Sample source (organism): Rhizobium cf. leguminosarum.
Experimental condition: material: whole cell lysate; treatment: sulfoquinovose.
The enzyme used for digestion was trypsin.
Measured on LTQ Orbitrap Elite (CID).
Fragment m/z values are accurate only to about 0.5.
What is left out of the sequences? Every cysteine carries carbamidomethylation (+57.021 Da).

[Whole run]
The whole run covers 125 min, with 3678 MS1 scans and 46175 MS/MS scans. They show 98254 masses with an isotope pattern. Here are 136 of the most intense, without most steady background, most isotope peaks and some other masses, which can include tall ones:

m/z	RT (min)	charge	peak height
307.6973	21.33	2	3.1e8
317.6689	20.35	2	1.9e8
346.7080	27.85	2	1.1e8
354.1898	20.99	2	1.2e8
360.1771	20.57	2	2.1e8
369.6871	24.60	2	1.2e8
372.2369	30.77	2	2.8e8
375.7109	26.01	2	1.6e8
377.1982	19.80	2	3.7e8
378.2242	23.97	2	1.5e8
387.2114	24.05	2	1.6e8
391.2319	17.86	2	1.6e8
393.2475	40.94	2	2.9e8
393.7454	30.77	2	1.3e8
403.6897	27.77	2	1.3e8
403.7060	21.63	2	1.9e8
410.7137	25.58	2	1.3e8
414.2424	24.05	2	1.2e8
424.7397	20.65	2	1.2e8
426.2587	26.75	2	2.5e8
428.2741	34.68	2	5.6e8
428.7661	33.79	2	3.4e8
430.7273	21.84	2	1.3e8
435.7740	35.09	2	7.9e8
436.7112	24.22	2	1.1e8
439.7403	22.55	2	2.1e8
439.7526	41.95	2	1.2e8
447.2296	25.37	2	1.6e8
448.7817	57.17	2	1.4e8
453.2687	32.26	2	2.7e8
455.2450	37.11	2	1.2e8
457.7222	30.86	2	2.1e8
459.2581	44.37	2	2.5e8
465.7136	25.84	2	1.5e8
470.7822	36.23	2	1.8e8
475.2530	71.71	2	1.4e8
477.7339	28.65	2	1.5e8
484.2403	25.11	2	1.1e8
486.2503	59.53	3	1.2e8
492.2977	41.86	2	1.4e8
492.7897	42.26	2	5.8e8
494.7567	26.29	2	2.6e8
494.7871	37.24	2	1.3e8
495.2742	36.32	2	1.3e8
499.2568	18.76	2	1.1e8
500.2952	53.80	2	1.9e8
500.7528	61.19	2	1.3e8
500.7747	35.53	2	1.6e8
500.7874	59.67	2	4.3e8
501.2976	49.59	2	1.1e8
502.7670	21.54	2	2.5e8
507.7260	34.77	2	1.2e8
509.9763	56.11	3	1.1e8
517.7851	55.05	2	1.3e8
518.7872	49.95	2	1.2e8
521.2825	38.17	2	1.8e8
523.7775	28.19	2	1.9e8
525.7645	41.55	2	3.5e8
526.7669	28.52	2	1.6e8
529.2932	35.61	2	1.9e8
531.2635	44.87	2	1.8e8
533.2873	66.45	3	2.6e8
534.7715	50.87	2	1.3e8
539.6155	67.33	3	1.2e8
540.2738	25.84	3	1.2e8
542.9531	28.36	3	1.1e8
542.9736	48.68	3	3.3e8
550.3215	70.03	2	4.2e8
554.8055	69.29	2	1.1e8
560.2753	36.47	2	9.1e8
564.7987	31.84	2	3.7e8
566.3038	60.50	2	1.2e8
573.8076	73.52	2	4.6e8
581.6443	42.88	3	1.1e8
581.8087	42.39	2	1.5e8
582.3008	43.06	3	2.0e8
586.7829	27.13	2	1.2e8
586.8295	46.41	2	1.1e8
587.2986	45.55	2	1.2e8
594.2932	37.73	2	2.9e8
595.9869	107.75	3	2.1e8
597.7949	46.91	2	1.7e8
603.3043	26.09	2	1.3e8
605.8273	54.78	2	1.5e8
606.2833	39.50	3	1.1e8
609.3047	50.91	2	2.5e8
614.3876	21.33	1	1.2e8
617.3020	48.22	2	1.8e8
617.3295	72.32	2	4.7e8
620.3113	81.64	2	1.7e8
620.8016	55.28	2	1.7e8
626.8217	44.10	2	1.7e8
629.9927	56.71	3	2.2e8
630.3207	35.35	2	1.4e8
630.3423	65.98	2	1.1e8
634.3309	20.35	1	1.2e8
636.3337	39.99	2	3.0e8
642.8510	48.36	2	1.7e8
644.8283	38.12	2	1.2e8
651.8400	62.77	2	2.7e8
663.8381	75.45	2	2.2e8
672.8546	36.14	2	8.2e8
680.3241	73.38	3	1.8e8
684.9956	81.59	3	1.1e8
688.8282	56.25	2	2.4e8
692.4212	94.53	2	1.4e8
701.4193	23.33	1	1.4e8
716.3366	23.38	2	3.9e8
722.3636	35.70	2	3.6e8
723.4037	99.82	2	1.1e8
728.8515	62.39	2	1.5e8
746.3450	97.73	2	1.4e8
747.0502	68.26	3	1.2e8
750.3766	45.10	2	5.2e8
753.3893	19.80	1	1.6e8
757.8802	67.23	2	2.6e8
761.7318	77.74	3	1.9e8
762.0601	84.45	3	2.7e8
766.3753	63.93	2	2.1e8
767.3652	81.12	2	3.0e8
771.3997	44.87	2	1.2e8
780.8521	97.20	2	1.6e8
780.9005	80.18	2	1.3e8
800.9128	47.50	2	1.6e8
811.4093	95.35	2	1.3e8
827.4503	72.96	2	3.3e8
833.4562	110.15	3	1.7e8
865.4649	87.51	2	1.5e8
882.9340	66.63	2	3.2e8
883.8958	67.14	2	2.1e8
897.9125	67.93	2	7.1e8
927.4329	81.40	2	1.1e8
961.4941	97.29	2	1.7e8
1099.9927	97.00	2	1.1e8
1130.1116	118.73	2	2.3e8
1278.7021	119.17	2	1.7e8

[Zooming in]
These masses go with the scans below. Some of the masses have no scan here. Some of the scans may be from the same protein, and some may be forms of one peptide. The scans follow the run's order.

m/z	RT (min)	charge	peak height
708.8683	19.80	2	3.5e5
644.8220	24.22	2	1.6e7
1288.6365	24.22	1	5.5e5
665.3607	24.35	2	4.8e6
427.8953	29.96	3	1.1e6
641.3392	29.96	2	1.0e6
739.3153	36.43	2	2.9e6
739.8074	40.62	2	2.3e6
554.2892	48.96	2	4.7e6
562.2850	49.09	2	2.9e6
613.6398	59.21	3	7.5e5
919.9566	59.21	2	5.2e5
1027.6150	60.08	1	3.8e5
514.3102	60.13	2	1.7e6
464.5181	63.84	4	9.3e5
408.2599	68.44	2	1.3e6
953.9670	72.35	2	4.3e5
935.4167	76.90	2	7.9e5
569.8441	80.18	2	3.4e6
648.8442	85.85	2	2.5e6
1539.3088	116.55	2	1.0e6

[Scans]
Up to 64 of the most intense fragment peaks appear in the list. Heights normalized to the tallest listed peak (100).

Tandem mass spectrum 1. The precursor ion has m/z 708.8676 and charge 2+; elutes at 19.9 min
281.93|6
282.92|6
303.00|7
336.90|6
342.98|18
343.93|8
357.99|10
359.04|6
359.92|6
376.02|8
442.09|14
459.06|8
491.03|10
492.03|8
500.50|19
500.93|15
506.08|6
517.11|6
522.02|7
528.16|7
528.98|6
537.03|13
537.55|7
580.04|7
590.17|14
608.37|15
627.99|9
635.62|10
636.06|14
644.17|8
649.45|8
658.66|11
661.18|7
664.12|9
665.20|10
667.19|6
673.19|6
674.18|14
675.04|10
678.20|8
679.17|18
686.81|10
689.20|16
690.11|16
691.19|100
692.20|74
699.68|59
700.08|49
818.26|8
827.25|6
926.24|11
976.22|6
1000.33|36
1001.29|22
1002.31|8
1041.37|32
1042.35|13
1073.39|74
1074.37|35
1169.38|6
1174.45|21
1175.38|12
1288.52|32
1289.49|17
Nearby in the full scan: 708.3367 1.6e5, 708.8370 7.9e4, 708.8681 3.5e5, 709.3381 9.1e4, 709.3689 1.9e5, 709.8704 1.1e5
Suggested sequence: KNTPSAEVVDQTK
Confidence: very high, 99%
Peak labels:
357.99 → y_3-H2O
376.02 → y_3
491.03 → y_4
528.16 → b_5
590.17 → y_5
689.20 → y_6
699.68 → parent-H2O^2+
818.26 → y_7
827.25 → b_8
926.24 → b_9
976.22 → y_9
1041.37 → b_10
1042.35 → b_10 isotope
1073.39 → y_10
1074.37 → y_10 isotope
1169.38 → b_11
1174.45 → y_11
1175.38 → y_11 isotope
1288.52 → y_12
1289.49 → y_12 isotope

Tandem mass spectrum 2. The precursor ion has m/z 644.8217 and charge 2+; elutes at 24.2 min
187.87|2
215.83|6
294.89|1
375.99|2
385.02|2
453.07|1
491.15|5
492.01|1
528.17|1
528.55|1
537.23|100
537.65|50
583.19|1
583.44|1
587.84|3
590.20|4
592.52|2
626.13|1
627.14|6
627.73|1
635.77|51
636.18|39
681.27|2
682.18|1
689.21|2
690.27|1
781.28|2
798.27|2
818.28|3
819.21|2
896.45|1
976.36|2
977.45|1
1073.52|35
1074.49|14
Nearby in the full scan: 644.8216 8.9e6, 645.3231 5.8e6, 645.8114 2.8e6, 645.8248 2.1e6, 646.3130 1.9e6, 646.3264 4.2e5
Against scan 1, the neutral mass is about 128.09 Da lighter. Recurring here: that scan's y_4, y_5, y_7 and y_10. Moved by the same mass: that scan's b_9 to 798.27 (b_8 here).
Suggested sequence: NTPSAEVVDQTK
Confidence: very high, 99%
Peak labels:
215.83 → b_2
491.15 → y_4
492.01 → y_4 isotope
537.23 → y_10^2+
587.84 → y_11^2+
590.20 → y_5
635.77 → parent-H2O^2+
798.27 → b_8
818.28 → y_7
819.21 → y_7 isotope
1073.52 → y_10
1074.49 → y_10 isotope

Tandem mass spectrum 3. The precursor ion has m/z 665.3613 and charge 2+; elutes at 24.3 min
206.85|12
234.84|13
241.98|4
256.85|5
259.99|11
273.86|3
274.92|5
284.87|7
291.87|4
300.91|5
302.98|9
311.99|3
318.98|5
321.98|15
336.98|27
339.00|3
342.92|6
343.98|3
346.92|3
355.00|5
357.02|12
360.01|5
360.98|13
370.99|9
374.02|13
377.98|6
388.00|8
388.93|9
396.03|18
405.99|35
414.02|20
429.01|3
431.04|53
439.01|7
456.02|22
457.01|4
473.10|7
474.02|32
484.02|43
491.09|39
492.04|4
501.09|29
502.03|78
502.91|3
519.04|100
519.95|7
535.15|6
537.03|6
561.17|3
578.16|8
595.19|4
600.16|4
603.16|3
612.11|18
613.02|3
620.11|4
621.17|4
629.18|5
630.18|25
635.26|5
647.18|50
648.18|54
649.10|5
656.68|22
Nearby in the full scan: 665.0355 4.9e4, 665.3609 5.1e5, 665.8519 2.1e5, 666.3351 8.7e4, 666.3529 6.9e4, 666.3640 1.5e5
Suggested sequence: no confident match

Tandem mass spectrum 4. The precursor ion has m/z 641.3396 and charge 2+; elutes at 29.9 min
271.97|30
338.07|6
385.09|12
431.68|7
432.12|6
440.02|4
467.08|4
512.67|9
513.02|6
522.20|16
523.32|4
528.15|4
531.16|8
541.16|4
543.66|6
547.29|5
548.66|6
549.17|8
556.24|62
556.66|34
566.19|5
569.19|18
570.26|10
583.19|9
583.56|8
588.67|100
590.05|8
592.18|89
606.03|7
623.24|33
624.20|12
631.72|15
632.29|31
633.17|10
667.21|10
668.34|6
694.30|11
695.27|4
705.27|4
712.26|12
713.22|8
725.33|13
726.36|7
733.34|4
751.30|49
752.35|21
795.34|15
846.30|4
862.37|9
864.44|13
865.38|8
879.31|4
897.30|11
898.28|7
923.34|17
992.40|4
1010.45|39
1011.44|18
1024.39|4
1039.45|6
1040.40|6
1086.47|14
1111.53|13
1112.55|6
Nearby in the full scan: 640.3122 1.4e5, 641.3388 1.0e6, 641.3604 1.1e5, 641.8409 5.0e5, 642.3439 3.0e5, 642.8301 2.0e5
Suggested sequence: AVSCLGATHIPR
Confidence: very high, 99%
Peak labels:
271.97 → y_2
385.09 → y_3
512.67 → y_9^2+
522.20 → y_4
523.32 → y_4 isotope
531.16 → b_5
556.24 → y_10^2+
623.24 → y_5
624.20 → y_5 isotope
632.29 → parent-H2O^2+
694.30 → y_6
695.27 → y_6 isotope
733.34 → y_7-H2O
751.30 → y_7
752.35 → y_7 isotope
846.30 → y_8-H2O
864.44 → y_8
865.38 → y_8 isotope
879.31 → b_9-H2O
897.30 → b_9
898.28 → b_9 isotope
992.40 → b_10-H2O
1010.45 → b_10
1011.44 → b_10 isotope
1024.39 → y_9
1111.53 → y_10
1112.55 → y_10 isotope

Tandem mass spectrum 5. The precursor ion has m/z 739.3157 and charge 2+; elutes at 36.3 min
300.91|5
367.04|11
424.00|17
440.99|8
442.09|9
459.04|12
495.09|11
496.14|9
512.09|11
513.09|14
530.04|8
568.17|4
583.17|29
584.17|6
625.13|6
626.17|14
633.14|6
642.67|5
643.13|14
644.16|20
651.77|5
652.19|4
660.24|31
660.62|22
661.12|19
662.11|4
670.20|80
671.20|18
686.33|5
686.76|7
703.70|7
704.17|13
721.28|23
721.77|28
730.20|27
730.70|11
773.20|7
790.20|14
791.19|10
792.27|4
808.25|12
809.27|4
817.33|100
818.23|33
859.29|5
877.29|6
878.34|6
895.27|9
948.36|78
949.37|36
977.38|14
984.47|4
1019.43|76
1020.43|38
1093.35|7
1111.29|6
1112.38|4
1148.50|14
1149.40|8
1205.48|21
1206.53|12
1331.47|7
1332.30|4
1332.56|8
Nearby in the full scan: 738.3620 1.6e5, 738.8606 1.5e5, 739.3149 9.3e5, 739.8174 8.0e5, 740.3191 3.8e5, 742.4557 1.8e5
Suggested sequence: ASNGEAMFSSEGYK
Confidence: very high, 99%
Peak labels:
367.04 → y_3
440.99 → b_5-H2O
442.09 → b_5-NH3
459.04 → b_5
512.09 → b_6-H2O
513.09 → b_6-NH3
530.04 → b_6
583.17 → y_5
584.17 → y_5 isotope
633.14 → a_7
643.13 → b_7-H2O
644.16 → b_7-NH3
652.19 → y_6-H2O
660.24 → y_12^2+
670.20 → y_6
671.20 → y_6 isotope
703.70 → y_13^2+
730.20 → parent-H2O^2+
790.20 → b_8-H2O
808.25 → b_8
809.27 → b_8 isotope
817.33 → y_7
818.23 → y_7 isotope
877.29 → b_9-H2O
895.27 → b_9
948.36 → y_8
949.37 → y_8 isotope
1019.43 → y_9
1020.43 → y_9 isotope
1093.35 → b_11-H2O
1111.29 → b_11
1112.38 → b_11 isotope
1148.50 → y_10
1149.40 → y_10 isotope
1205.48 → y_11
1206.53 → y_11 isotope
1331.47 → b_13
1332.30 → b_13 isotope

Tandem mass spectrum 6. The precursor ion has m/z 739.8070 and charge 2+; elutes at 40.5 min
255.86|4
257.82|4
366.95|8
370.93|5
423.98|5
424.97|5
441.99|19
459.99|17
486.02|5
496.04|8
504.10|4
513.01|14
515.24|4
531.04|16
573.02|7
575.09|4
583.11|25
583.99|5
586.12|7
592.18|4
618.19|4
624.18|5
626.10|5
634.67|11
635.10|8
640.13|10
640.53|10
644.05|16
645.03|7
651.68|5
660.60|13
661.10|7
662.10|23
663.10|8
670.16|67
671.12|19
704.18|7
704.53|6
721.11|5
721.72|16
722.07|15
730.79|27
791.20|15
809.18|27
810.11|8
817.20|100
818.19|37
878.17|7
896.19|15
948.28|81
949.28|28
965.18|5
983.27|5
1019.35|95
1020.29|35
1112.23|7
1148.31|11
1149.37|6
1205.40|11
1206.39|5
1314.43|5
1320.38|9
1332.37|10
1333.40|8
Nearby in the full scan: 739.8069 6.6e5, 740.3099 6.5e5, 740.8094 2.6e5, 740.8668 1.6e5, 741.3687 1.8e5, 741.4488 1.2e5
Compared with scan 5, the neutral mass is about 0.98 Da heavier. The peaks in common include that scan's y_6, y_7, y_8, y_9, y_10, y_11, y_12^2+ and y_13^2+.
Suggested sequence: ASN[+0.9840]GEAMFSSEGYK
Confidence: high, 95%
Peak labels:
255.86 → b_3-H2O
366.95 → y_3
441.99 → b_5-H2O
459.99 → b_5
496.04 → y_4
513.01 → b_6-H2O
531.04 → b_6
583.11 → y_5
583.99 → y_5 isotope
644.05 → b_7-H2O
660.60 → y_12^2+
662.10 → b_7
663.10 → b_7 isotope
670.16 → y_6
671.12 → y_6 isotope
704.18 → y_13^2+
730.79 → parent-H2O^2+
791.20 → b_8-H2O
809.18 → b_8
810.11 → b_8 isotope
817.20 → y_7
818.19 → y_7 isotope
878.17 → b_9-H2O
896.19 → b_9
948.28 → y_8
949.28 → y_8 isotope
965.18 → b_10-H2O
983.27 → b_10
1019.35 → y_9
1020.29 → y_9 isotope
1112.23 → b_11
1148.31 → y_10
1149.37 → y_10 isotope
1205.40 → y_11
1206.39 → y_11 isotope
1314.43 → b_13-H2O
1320.38 → y_12
1332.37 → b_13
1333.40 → b_13 isotope

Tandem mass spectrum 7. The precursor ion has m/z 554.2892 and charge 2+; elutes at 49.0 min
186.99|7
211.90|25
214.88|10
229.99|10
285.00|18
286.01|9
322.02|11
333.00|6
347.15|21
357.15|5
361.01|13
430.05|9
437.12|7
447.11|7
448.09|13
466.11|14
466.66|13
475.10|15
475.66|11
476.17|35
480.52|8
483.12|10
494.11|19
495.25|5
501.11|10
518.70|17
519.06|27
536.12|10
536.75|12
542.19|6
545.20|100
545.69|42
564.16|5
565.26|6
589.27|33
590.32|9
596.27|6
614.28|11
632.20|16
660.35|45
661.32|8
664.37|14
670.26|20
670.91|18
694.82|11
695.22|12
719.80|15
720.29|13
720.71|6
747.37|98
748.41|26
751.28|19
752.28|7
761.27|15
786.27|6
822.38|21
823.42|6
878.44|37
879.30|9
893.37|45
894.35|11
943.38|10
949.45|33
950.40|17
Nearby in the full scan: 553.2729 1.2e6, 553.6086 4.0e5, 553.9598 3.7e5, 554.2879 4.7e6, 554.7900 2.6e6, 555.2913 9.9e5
Suggested sequence: ASAMSAIESIK
Confidence: very high, 99%
Peak labels:
229.99 → b_3
333.00 → a_4
347.15 → y_3
361.01 → b_4
430.05 → b_5-H2O
448.09 → b_5
476.17 → y_4
501.11 → b_6-H2O
518.70 → y_10^2+
519.06 → b_6
545.20 → parent-H2O^2+
589.27 → y_5
590.32 → y_5 isotope
614.28 → b_7-H2O
632.20 → b_7
660.35 → y_6
661.32 → y_6 isotope
747.37 → y_7
748.41 → y_7 isotope
761.27 → b_8
878.44 → y_8
879.30 → y_8 isotope
943.38 → b_10-H2O
949.45 → y_9
950.40 → y_9 isotope

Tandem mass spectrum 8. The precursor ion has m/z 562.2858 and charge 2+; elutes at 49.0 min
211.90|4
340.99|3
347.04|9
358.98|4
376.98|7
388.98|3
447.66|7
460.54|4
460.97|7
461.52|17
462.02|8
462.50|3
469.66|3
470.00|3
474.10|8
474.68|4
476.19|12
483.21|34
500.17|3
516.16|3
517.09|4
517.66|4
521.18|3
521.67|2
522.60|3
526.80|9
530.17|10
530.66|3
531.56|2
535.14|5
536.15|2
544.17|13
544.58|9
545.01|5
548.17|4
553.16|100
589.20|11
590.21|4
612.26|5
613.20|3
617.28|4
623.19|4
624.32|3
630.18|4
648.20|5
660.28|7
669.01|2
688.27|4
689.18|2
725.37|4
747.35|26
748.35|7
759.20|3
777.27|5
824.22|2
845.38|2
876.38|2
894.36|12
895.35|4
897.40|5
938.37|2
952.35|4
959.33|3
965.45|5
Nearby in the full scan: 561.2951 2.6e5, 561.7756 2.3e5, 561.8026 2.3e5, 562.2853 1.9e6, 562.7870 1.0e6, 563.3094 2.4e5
Against scan 7, the neutral mass is about 15.99 Da heavier. Shared peaks include scan 7's y_3, y_4, y_5, y_6 and y_7. Moved by the same mass: scan 7's b_4 to 376.98, b_6 to 535.14, b_7 to 648.20, b_8 to 777.27, y_8 to 894.36.
Suggested sequence: ASAM[+15.9949]SAIESIK
Confidence: very high, 99%
Peak labels:
347.04 → y_3
358.98 → b_4-H2O
376.98 → b_4
474.10 → y_9-H2O^2+
476.19 → y_4
483.21 → y_9^2+
517.09 → b_6-H2O
526.80 → y_10^2+
535.14 → b_6
536.15 → b_6 isotope
553.16 → parent-H2O^2+
589.20 → y_5
590.21 → y_5 isotope
630.18 → b_7-H2O
648.20 → b_7
660.28 → y_6
747.35 → y_7
748.35 → y_7 isotope
759.20 → b_8-H2O
777.27 → b_8
876.38 → y_8-H2O
894.36 → y_8
895.35 → y_8 isotope
959.33 → b_10-H2O
965.45 → y_9

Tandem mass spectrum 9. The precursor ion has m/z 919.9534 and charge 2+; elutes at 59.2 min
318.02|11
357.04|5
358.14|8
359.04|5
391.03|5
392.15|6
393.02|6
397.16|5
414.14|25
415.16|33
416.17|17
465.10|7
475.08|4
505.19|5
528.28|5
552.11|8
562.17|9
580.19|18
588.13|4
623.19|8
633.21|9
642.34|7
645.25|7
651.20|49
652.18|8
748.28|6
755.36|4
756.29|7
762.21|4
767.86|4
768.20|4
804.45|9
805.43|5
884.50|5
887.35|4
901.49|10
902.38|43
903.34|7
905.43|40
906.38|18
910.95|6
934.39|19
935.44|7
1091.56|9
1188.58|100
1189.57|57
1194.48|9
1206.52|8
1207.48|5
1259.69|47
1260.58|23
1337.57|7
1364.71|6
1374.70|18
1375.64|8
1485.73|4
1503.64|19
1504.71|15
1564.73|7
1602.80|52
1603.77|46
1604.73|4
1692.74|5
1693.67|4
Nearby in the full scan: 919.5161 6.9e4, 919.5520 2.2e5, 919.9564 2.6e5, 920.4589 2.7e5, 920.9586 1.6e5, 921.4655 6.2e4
Suggested sequence: HVVEDAPWPYGLEAGAK
Confidence: very high, 99%
Peak labels:
318.02 → b_3-H2O
465.10 → b_4
475.08 → y_5
552.11 → a_5
562.17 → b_5-H2O
580.19 → b_5
623.19 → a_6
633.21 → b_6-H2O
645.25 → y_7
651.20 → b_6
652.18 → b_6 isotope
748.28 → b_7
887.35 → y_9-H2O
905.43 → y_9
906.38 → y_9 isotope
910.95 → parent-H2O^2+
934.39 → b_8
935.44 → b_8 isotope
1091.56 → y_10
1188.58 → y_11
1189.57 → y_11 isotope
1194.48 → b_10
1259.69 → y_12
1260.58 → y_12 isotope
1364.71 → b_12
1374.70 → y_13
1375.64 → y_13 isotope
1485.73 → y_14-H2O
1503.64 → y_14
1504.71 → y_14 isotope
1564.73 → b_14
1602.80 → y_15
1603.77 → y_15 isotope
1692.74 → b_16
1693.67 → b_16 isotope

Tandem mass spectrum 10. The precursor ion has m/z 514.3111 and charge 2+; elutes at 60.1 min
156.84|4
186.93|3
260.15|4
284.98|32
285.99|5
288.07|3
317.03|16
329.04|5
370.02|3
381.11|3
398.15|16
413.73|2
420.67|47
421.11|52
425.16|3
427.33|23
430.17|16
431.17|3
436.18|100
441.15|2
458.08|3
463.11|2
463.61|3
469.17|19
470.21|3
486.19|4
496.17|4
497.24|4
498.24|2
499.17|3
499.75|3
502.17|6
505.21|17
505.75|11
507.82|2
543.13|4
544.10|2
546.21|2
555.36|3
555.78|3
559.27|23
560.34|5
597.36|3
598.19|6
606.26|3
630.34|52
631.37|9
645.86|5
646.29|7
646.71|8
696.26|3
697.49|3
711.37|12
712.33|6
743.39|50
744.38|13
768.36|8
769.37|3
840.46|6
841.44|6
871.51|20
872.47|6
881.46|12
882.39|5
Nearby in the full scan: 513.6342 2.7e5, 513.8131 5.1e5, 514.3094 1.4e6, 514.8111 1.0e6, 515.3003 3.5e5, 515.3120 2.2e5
Suggested sequence: GVQLAELGLK
Confidence: very high, 99%
Peak labels:
260.15 → y_2
284.98 → b_3
317.03 → y_3
381.11 → b_4-NH3
398.15 → b_4
427.33 → y_8-H2O^2+
430.17 → y_4
431.17 → y_4 isotope
436.18 → y_8^2+
469.17 → b_5
470.21 → b_5 isotope
505.21 → parent-H2O^2+
559.27 → y_5
560.34 → y_5 isotope
598.19 → b_6
630.34 → y_6
631.37 → y_6 isotope
711.37 → b_7
712.33 → b_7 isotope
743.39 → y_7
744.38 → y_7 isotope
768.36 → b_8
769.37 → b_8 isotope
871.51 → y_8
872.47 → y_8 isotope
881.46 → b_9
882.39 → b_9 isotope

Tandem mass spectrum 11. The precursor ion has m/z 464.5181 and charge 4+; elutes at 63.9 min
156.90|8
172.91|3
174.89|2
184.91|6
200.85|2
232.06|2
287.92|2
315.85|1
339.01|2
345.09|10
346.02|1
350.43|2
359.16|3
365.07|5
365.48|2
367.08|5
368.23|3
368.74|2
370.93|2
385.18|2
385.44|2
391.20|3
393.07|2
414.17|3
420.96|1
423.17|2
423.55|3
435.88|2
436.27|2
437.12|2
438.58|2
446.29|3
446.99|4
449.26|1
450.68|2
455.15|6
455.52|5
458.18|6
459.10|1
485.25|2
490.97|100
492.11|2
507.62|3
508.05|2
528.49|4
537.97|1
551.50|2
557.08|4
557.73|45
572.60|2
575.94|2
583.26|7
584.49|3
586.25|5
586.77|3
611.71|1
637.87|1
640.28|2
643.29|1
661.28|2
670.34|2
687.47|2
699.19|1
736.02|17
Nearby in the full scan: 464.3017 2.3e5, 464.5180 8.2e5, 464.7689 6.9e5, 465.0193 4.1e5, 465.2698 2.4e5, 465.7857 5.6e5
Suggested sequence: unknown

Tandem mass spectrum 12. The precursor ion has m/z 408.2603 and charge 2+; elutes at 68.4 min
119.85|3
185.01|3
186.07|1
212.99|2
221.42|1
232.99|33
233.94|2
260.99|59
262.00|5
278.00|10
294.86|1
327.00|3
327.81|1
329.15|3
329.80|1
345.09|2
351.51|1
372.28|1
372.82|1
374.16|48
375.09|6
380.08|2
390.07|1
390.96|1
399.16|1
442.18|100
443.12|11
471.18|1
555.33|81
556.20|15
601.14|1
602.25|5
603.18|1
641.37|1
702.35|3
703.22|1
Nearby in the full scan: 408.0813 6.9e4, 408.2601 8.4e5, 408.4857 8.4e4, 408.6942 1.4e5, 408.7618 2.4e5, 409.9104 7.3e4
Suggested sequence: LFLPGLR
Confidence: very high, 99%
Peak labels:
232.99 → a_2
260.99 → b_2
278.00 → y_5^2+
327.00 → y_3-H2O
374.16 → b_3
375.09 → b_3 isotope
442.18 → y_4
443.12 → y_4 isotope
555.33 → y_5
556.20 → y_5 isotope
702.35 → y_6
703.22 → y_6 isotope

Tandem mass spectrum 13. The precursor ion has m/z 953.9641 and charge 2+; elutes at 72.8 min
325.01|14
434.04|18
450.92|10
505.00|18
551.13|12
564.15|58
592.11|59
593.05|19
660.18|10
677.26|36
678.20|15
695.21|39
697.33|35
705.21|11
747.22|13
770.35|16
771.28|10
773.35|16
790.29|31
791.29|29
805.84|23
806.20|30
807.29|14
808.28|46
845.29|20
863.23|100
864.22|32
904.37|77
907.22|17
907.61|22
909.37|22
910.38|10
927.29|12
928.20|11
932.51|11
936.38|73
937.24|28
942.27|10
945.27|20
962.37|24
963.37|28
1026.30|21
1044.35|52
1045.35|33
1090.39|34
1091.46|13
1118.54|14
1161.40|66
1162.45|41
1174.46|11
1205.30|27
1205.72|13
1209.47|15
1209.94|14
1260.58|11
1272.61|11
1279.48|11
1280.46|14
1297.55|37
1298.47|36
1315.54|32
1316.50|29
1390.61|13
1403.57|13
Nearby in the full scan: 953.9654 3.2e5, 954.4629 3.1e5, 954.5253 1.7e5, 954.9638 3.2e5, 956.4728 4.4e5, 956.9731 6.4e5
Suggested sequence: unknown

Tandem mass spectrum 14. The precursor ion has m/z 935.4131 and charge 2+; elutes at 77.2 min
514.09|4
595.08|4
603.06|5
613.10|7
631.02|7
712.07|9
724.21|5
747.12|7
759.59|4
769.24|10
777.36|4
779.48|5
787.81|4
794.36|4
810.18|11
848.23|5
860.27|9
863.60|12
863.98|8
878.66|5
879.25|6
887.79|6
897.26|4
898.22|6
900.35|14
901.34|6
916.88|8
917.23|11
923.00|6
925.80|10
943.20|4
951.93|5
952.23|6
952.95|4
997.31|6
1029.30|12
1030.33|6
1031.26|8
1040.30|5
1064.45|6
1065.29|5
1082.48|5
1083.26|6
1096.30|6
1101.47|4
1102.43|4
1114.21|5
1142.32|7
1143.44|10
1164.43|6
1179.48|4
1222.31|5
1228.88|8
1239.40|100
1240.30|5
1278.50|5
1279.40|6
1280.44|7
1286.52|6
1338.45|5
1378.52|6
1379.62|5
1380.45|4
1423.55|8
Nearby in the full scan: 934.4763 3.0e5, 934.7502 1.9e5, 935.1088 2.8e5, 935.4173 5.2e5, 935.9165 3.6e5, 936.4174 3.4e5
Suggested sequence: not identified

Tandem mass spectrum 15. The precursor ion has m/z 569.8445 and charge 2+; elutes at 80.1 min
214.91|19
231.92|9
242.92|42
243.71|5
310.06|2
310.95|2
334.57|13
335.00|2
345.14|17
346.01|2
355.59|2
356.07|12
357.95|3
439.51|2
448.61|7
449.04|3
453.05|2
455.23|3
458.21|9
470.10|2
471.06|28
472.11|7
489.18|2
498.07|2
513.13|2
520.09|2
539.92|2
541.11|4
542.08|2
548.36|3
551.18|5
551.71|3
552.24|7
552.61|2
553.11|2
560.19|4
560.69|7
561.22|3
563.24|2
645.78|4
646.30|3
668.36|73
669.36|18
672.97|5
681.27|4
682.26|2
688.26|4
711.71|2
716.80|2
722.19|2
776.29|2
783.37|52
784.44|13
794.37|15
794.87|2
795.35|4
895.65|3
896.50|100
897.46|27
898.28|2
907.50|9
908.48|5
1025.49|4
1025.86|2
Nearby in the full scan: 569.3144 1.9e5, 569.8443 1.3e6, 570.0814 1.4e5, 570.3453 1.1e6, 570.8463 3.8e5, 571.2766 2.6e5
Suggested sequence: LEIDPIIIGR
Confidence: very high, 99%
Peak labels:
214.91 → a_2 or y_2-NH3
231.92 → y_2
242.92 → b_2
334.57 → y_6^2+
345.14 → y_3
356.07 → b_3
448.61 → y_8^2+
458.21 → y_4
471.06 → b_4
472.11 → b_4 isotope
513.13 → y_9^2+
668.36 → y_6
669.36 → y_6 isotope
681.27 → b_6
682.26 → b_6 isotope
783.37 → y_7
784.44 → y_7 isotope
794.37 → b_7
896.50 → y_8
897.46 → y_8 isotope
907.50 → b_8
908.48 → b_8 isotope
1025.49 → y_9

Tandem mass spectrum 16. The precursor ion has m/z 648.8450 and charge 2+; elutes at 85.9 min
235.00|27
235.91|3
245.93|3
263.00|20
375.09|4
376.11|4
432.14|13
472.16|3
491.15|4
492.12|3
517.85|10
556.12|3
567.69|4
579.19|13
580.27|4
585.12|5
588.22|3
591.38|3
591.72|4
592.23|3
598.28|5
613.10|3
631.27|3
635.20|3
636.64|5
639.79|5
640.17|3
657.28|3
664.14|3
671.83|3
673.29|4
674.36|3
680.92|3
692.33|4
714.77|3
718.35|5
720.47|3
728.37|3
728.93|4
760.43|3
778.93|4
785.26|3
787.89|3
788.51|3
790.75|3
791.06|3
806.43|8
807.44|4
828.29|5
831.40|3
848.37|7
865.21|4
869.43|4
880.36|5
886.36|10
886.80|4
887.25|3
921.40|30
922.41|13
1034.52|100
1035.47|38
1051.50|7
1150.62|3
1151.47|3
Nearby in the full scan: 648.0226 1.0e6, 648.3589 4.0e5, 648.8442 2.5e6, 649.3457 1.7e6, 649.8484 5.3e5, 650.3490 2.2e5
Suggested sequence: YVLDNLFGEVK
Confidence: very high, 99%
Peak labels:
235.00 → a_2
263.00 → b_2
375.09 → y_3
376.11 → b_3
432.14 → y_4
491.15 → b_4
517.85 → y_9^2+
579.19 → y_5
580.27 → y_5 isotope
588.22 → b_5-NH3
639.79 → parent-H2O^2+
692.33 → y_6
718.35 → b_6
806.43 → y_7
807.44 → y_7 isotope
848.37 → b_7-NH3
921.40 → y_8
922.41 → b_8
1034.52 → y_9
1035.47 → y_9 isotope
1051.50 → b_9
1150.62 → b_10

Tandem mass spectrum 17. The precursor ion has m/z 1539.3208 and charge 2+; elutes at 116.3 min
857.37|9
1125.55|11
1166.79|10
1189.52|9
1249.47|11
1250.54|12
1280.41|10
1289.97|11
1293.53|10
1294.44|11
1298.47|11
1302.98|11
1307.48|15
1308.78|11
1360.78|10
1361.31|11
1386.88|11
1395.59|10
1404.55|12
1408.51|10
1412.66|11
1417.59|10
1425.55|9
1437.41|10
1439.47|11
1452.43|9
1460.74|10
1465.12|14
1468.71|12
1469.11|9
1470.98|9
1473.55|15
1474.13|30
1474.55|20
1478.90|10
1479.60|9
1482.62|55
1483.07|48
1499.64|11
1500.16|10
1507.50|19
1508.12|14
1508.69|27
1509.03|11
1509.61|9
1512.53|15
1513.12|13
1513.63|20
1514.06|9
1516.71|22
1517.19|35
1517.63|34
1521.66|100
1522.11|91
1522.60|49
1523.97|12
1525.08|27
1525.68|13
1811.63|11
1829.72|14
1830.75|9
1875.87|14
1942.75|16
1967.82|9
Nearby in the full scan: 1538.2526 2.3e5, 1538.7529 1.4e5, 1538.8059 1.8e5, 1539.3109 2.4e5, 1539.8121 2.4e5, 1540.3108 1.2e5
Suggested sequence: unidentified

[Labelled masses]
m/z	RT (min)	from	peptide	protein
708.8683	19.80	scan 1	KNTPSAEVVDQTK	DUF1508 domain-containing protein (A0A179BHJ1)
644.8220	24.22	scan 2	NTPSAEVVDQTK	DUF1508 domain-containing protein (A0A179BHJ1)
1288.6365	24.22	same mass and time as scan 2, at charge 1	NTPSAEVVDQTK	DUF1508 domain-containing protein (A0A179BHJ1)
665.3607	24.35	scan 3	unassigned	-
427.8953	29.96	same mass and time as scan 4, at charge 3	AVSCLGATHIPR	Gfo/Idh/MocA family oxidoreductase (A0A7Y2RAX9)
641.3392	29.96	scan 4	AVSCLGATHIPR	Gfo/Idh/MocA family oxidoreductase (A0A7Y2RAX9)
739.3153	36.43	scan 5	ASNGEAMFSSEGYK	DUF1508 domain-containing protein (A0A179BHJ1)
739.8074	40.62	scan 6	ASN[+0.9840]GEAMFSSEGYK	DUF1508 domain-containing protein (A0A179BHJ1)
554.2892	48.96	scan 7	ASAMSAIESIK	DUF1508 domain-containing protein (A0A179BHJ1)
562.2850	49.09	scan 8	ASAM[+15.9949]SAIESIK	DUF1508 domain-containing protein (A0A179BHJ1)
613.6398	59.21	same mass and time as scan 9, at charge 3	HVVEDAPWPYGLEAGAK	Gfo/Idh/MocA family oxidoreductase (A0A7Y2RAX9)
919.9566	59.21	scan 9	HVVEDAPWPYGLEAGAK	Gfo/Idh/MocA family oxidoreductase (A0A7Y2RAX9)
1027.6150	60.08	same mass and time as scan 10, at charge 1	GVQLAELGLK	Gfo/Idh/MocA family oxidoreductase (A0A7Y2RAX9)
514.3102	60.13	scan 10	GVQLAELGLK	Gfo/Idh/MocA family oxidoreductase (A0A7Y2RAX9)
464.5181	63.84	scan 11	unassigned	-
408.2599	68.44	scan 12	LFLPGLR	Gfo/Idh/MocA family oxidoreductase (A0A7Y2RAX9)
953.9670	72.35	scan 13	unassigned	-
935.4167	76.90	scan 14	unassigned	-
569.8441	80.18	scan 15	LEIDPIIIGR	Gfo/Idh/MocA family oxidoreductase (A0A7Y2RAX9)
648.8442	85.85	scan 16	YVLDNLFGEVK	Gfo/Idh/MocA family oxidoreductase (A0A7Y2RAX9)
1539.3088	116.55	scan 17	unassigned	-

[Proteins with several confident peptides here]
- Scans 1, 2, 5, 6, 7 and 8: 4 peptides of DUF1508 domain-containing protein (A4U53_05555, A0A179BHJ1, Rhizobium leguminosarum). These scans cover residues 20-33 and 36-59 of its 62 residues.
- Scans 4, 9, 10, 12, 15 and 16: 6 peptides of Gfo/Idh/MocA family oxidoreductase (HLI17_30060, A0A7Y2RAX9, Rhizobium laguerreae). These scans cover residues 42-51, 141-147, 206-228 and 341-367 of its 382 residues.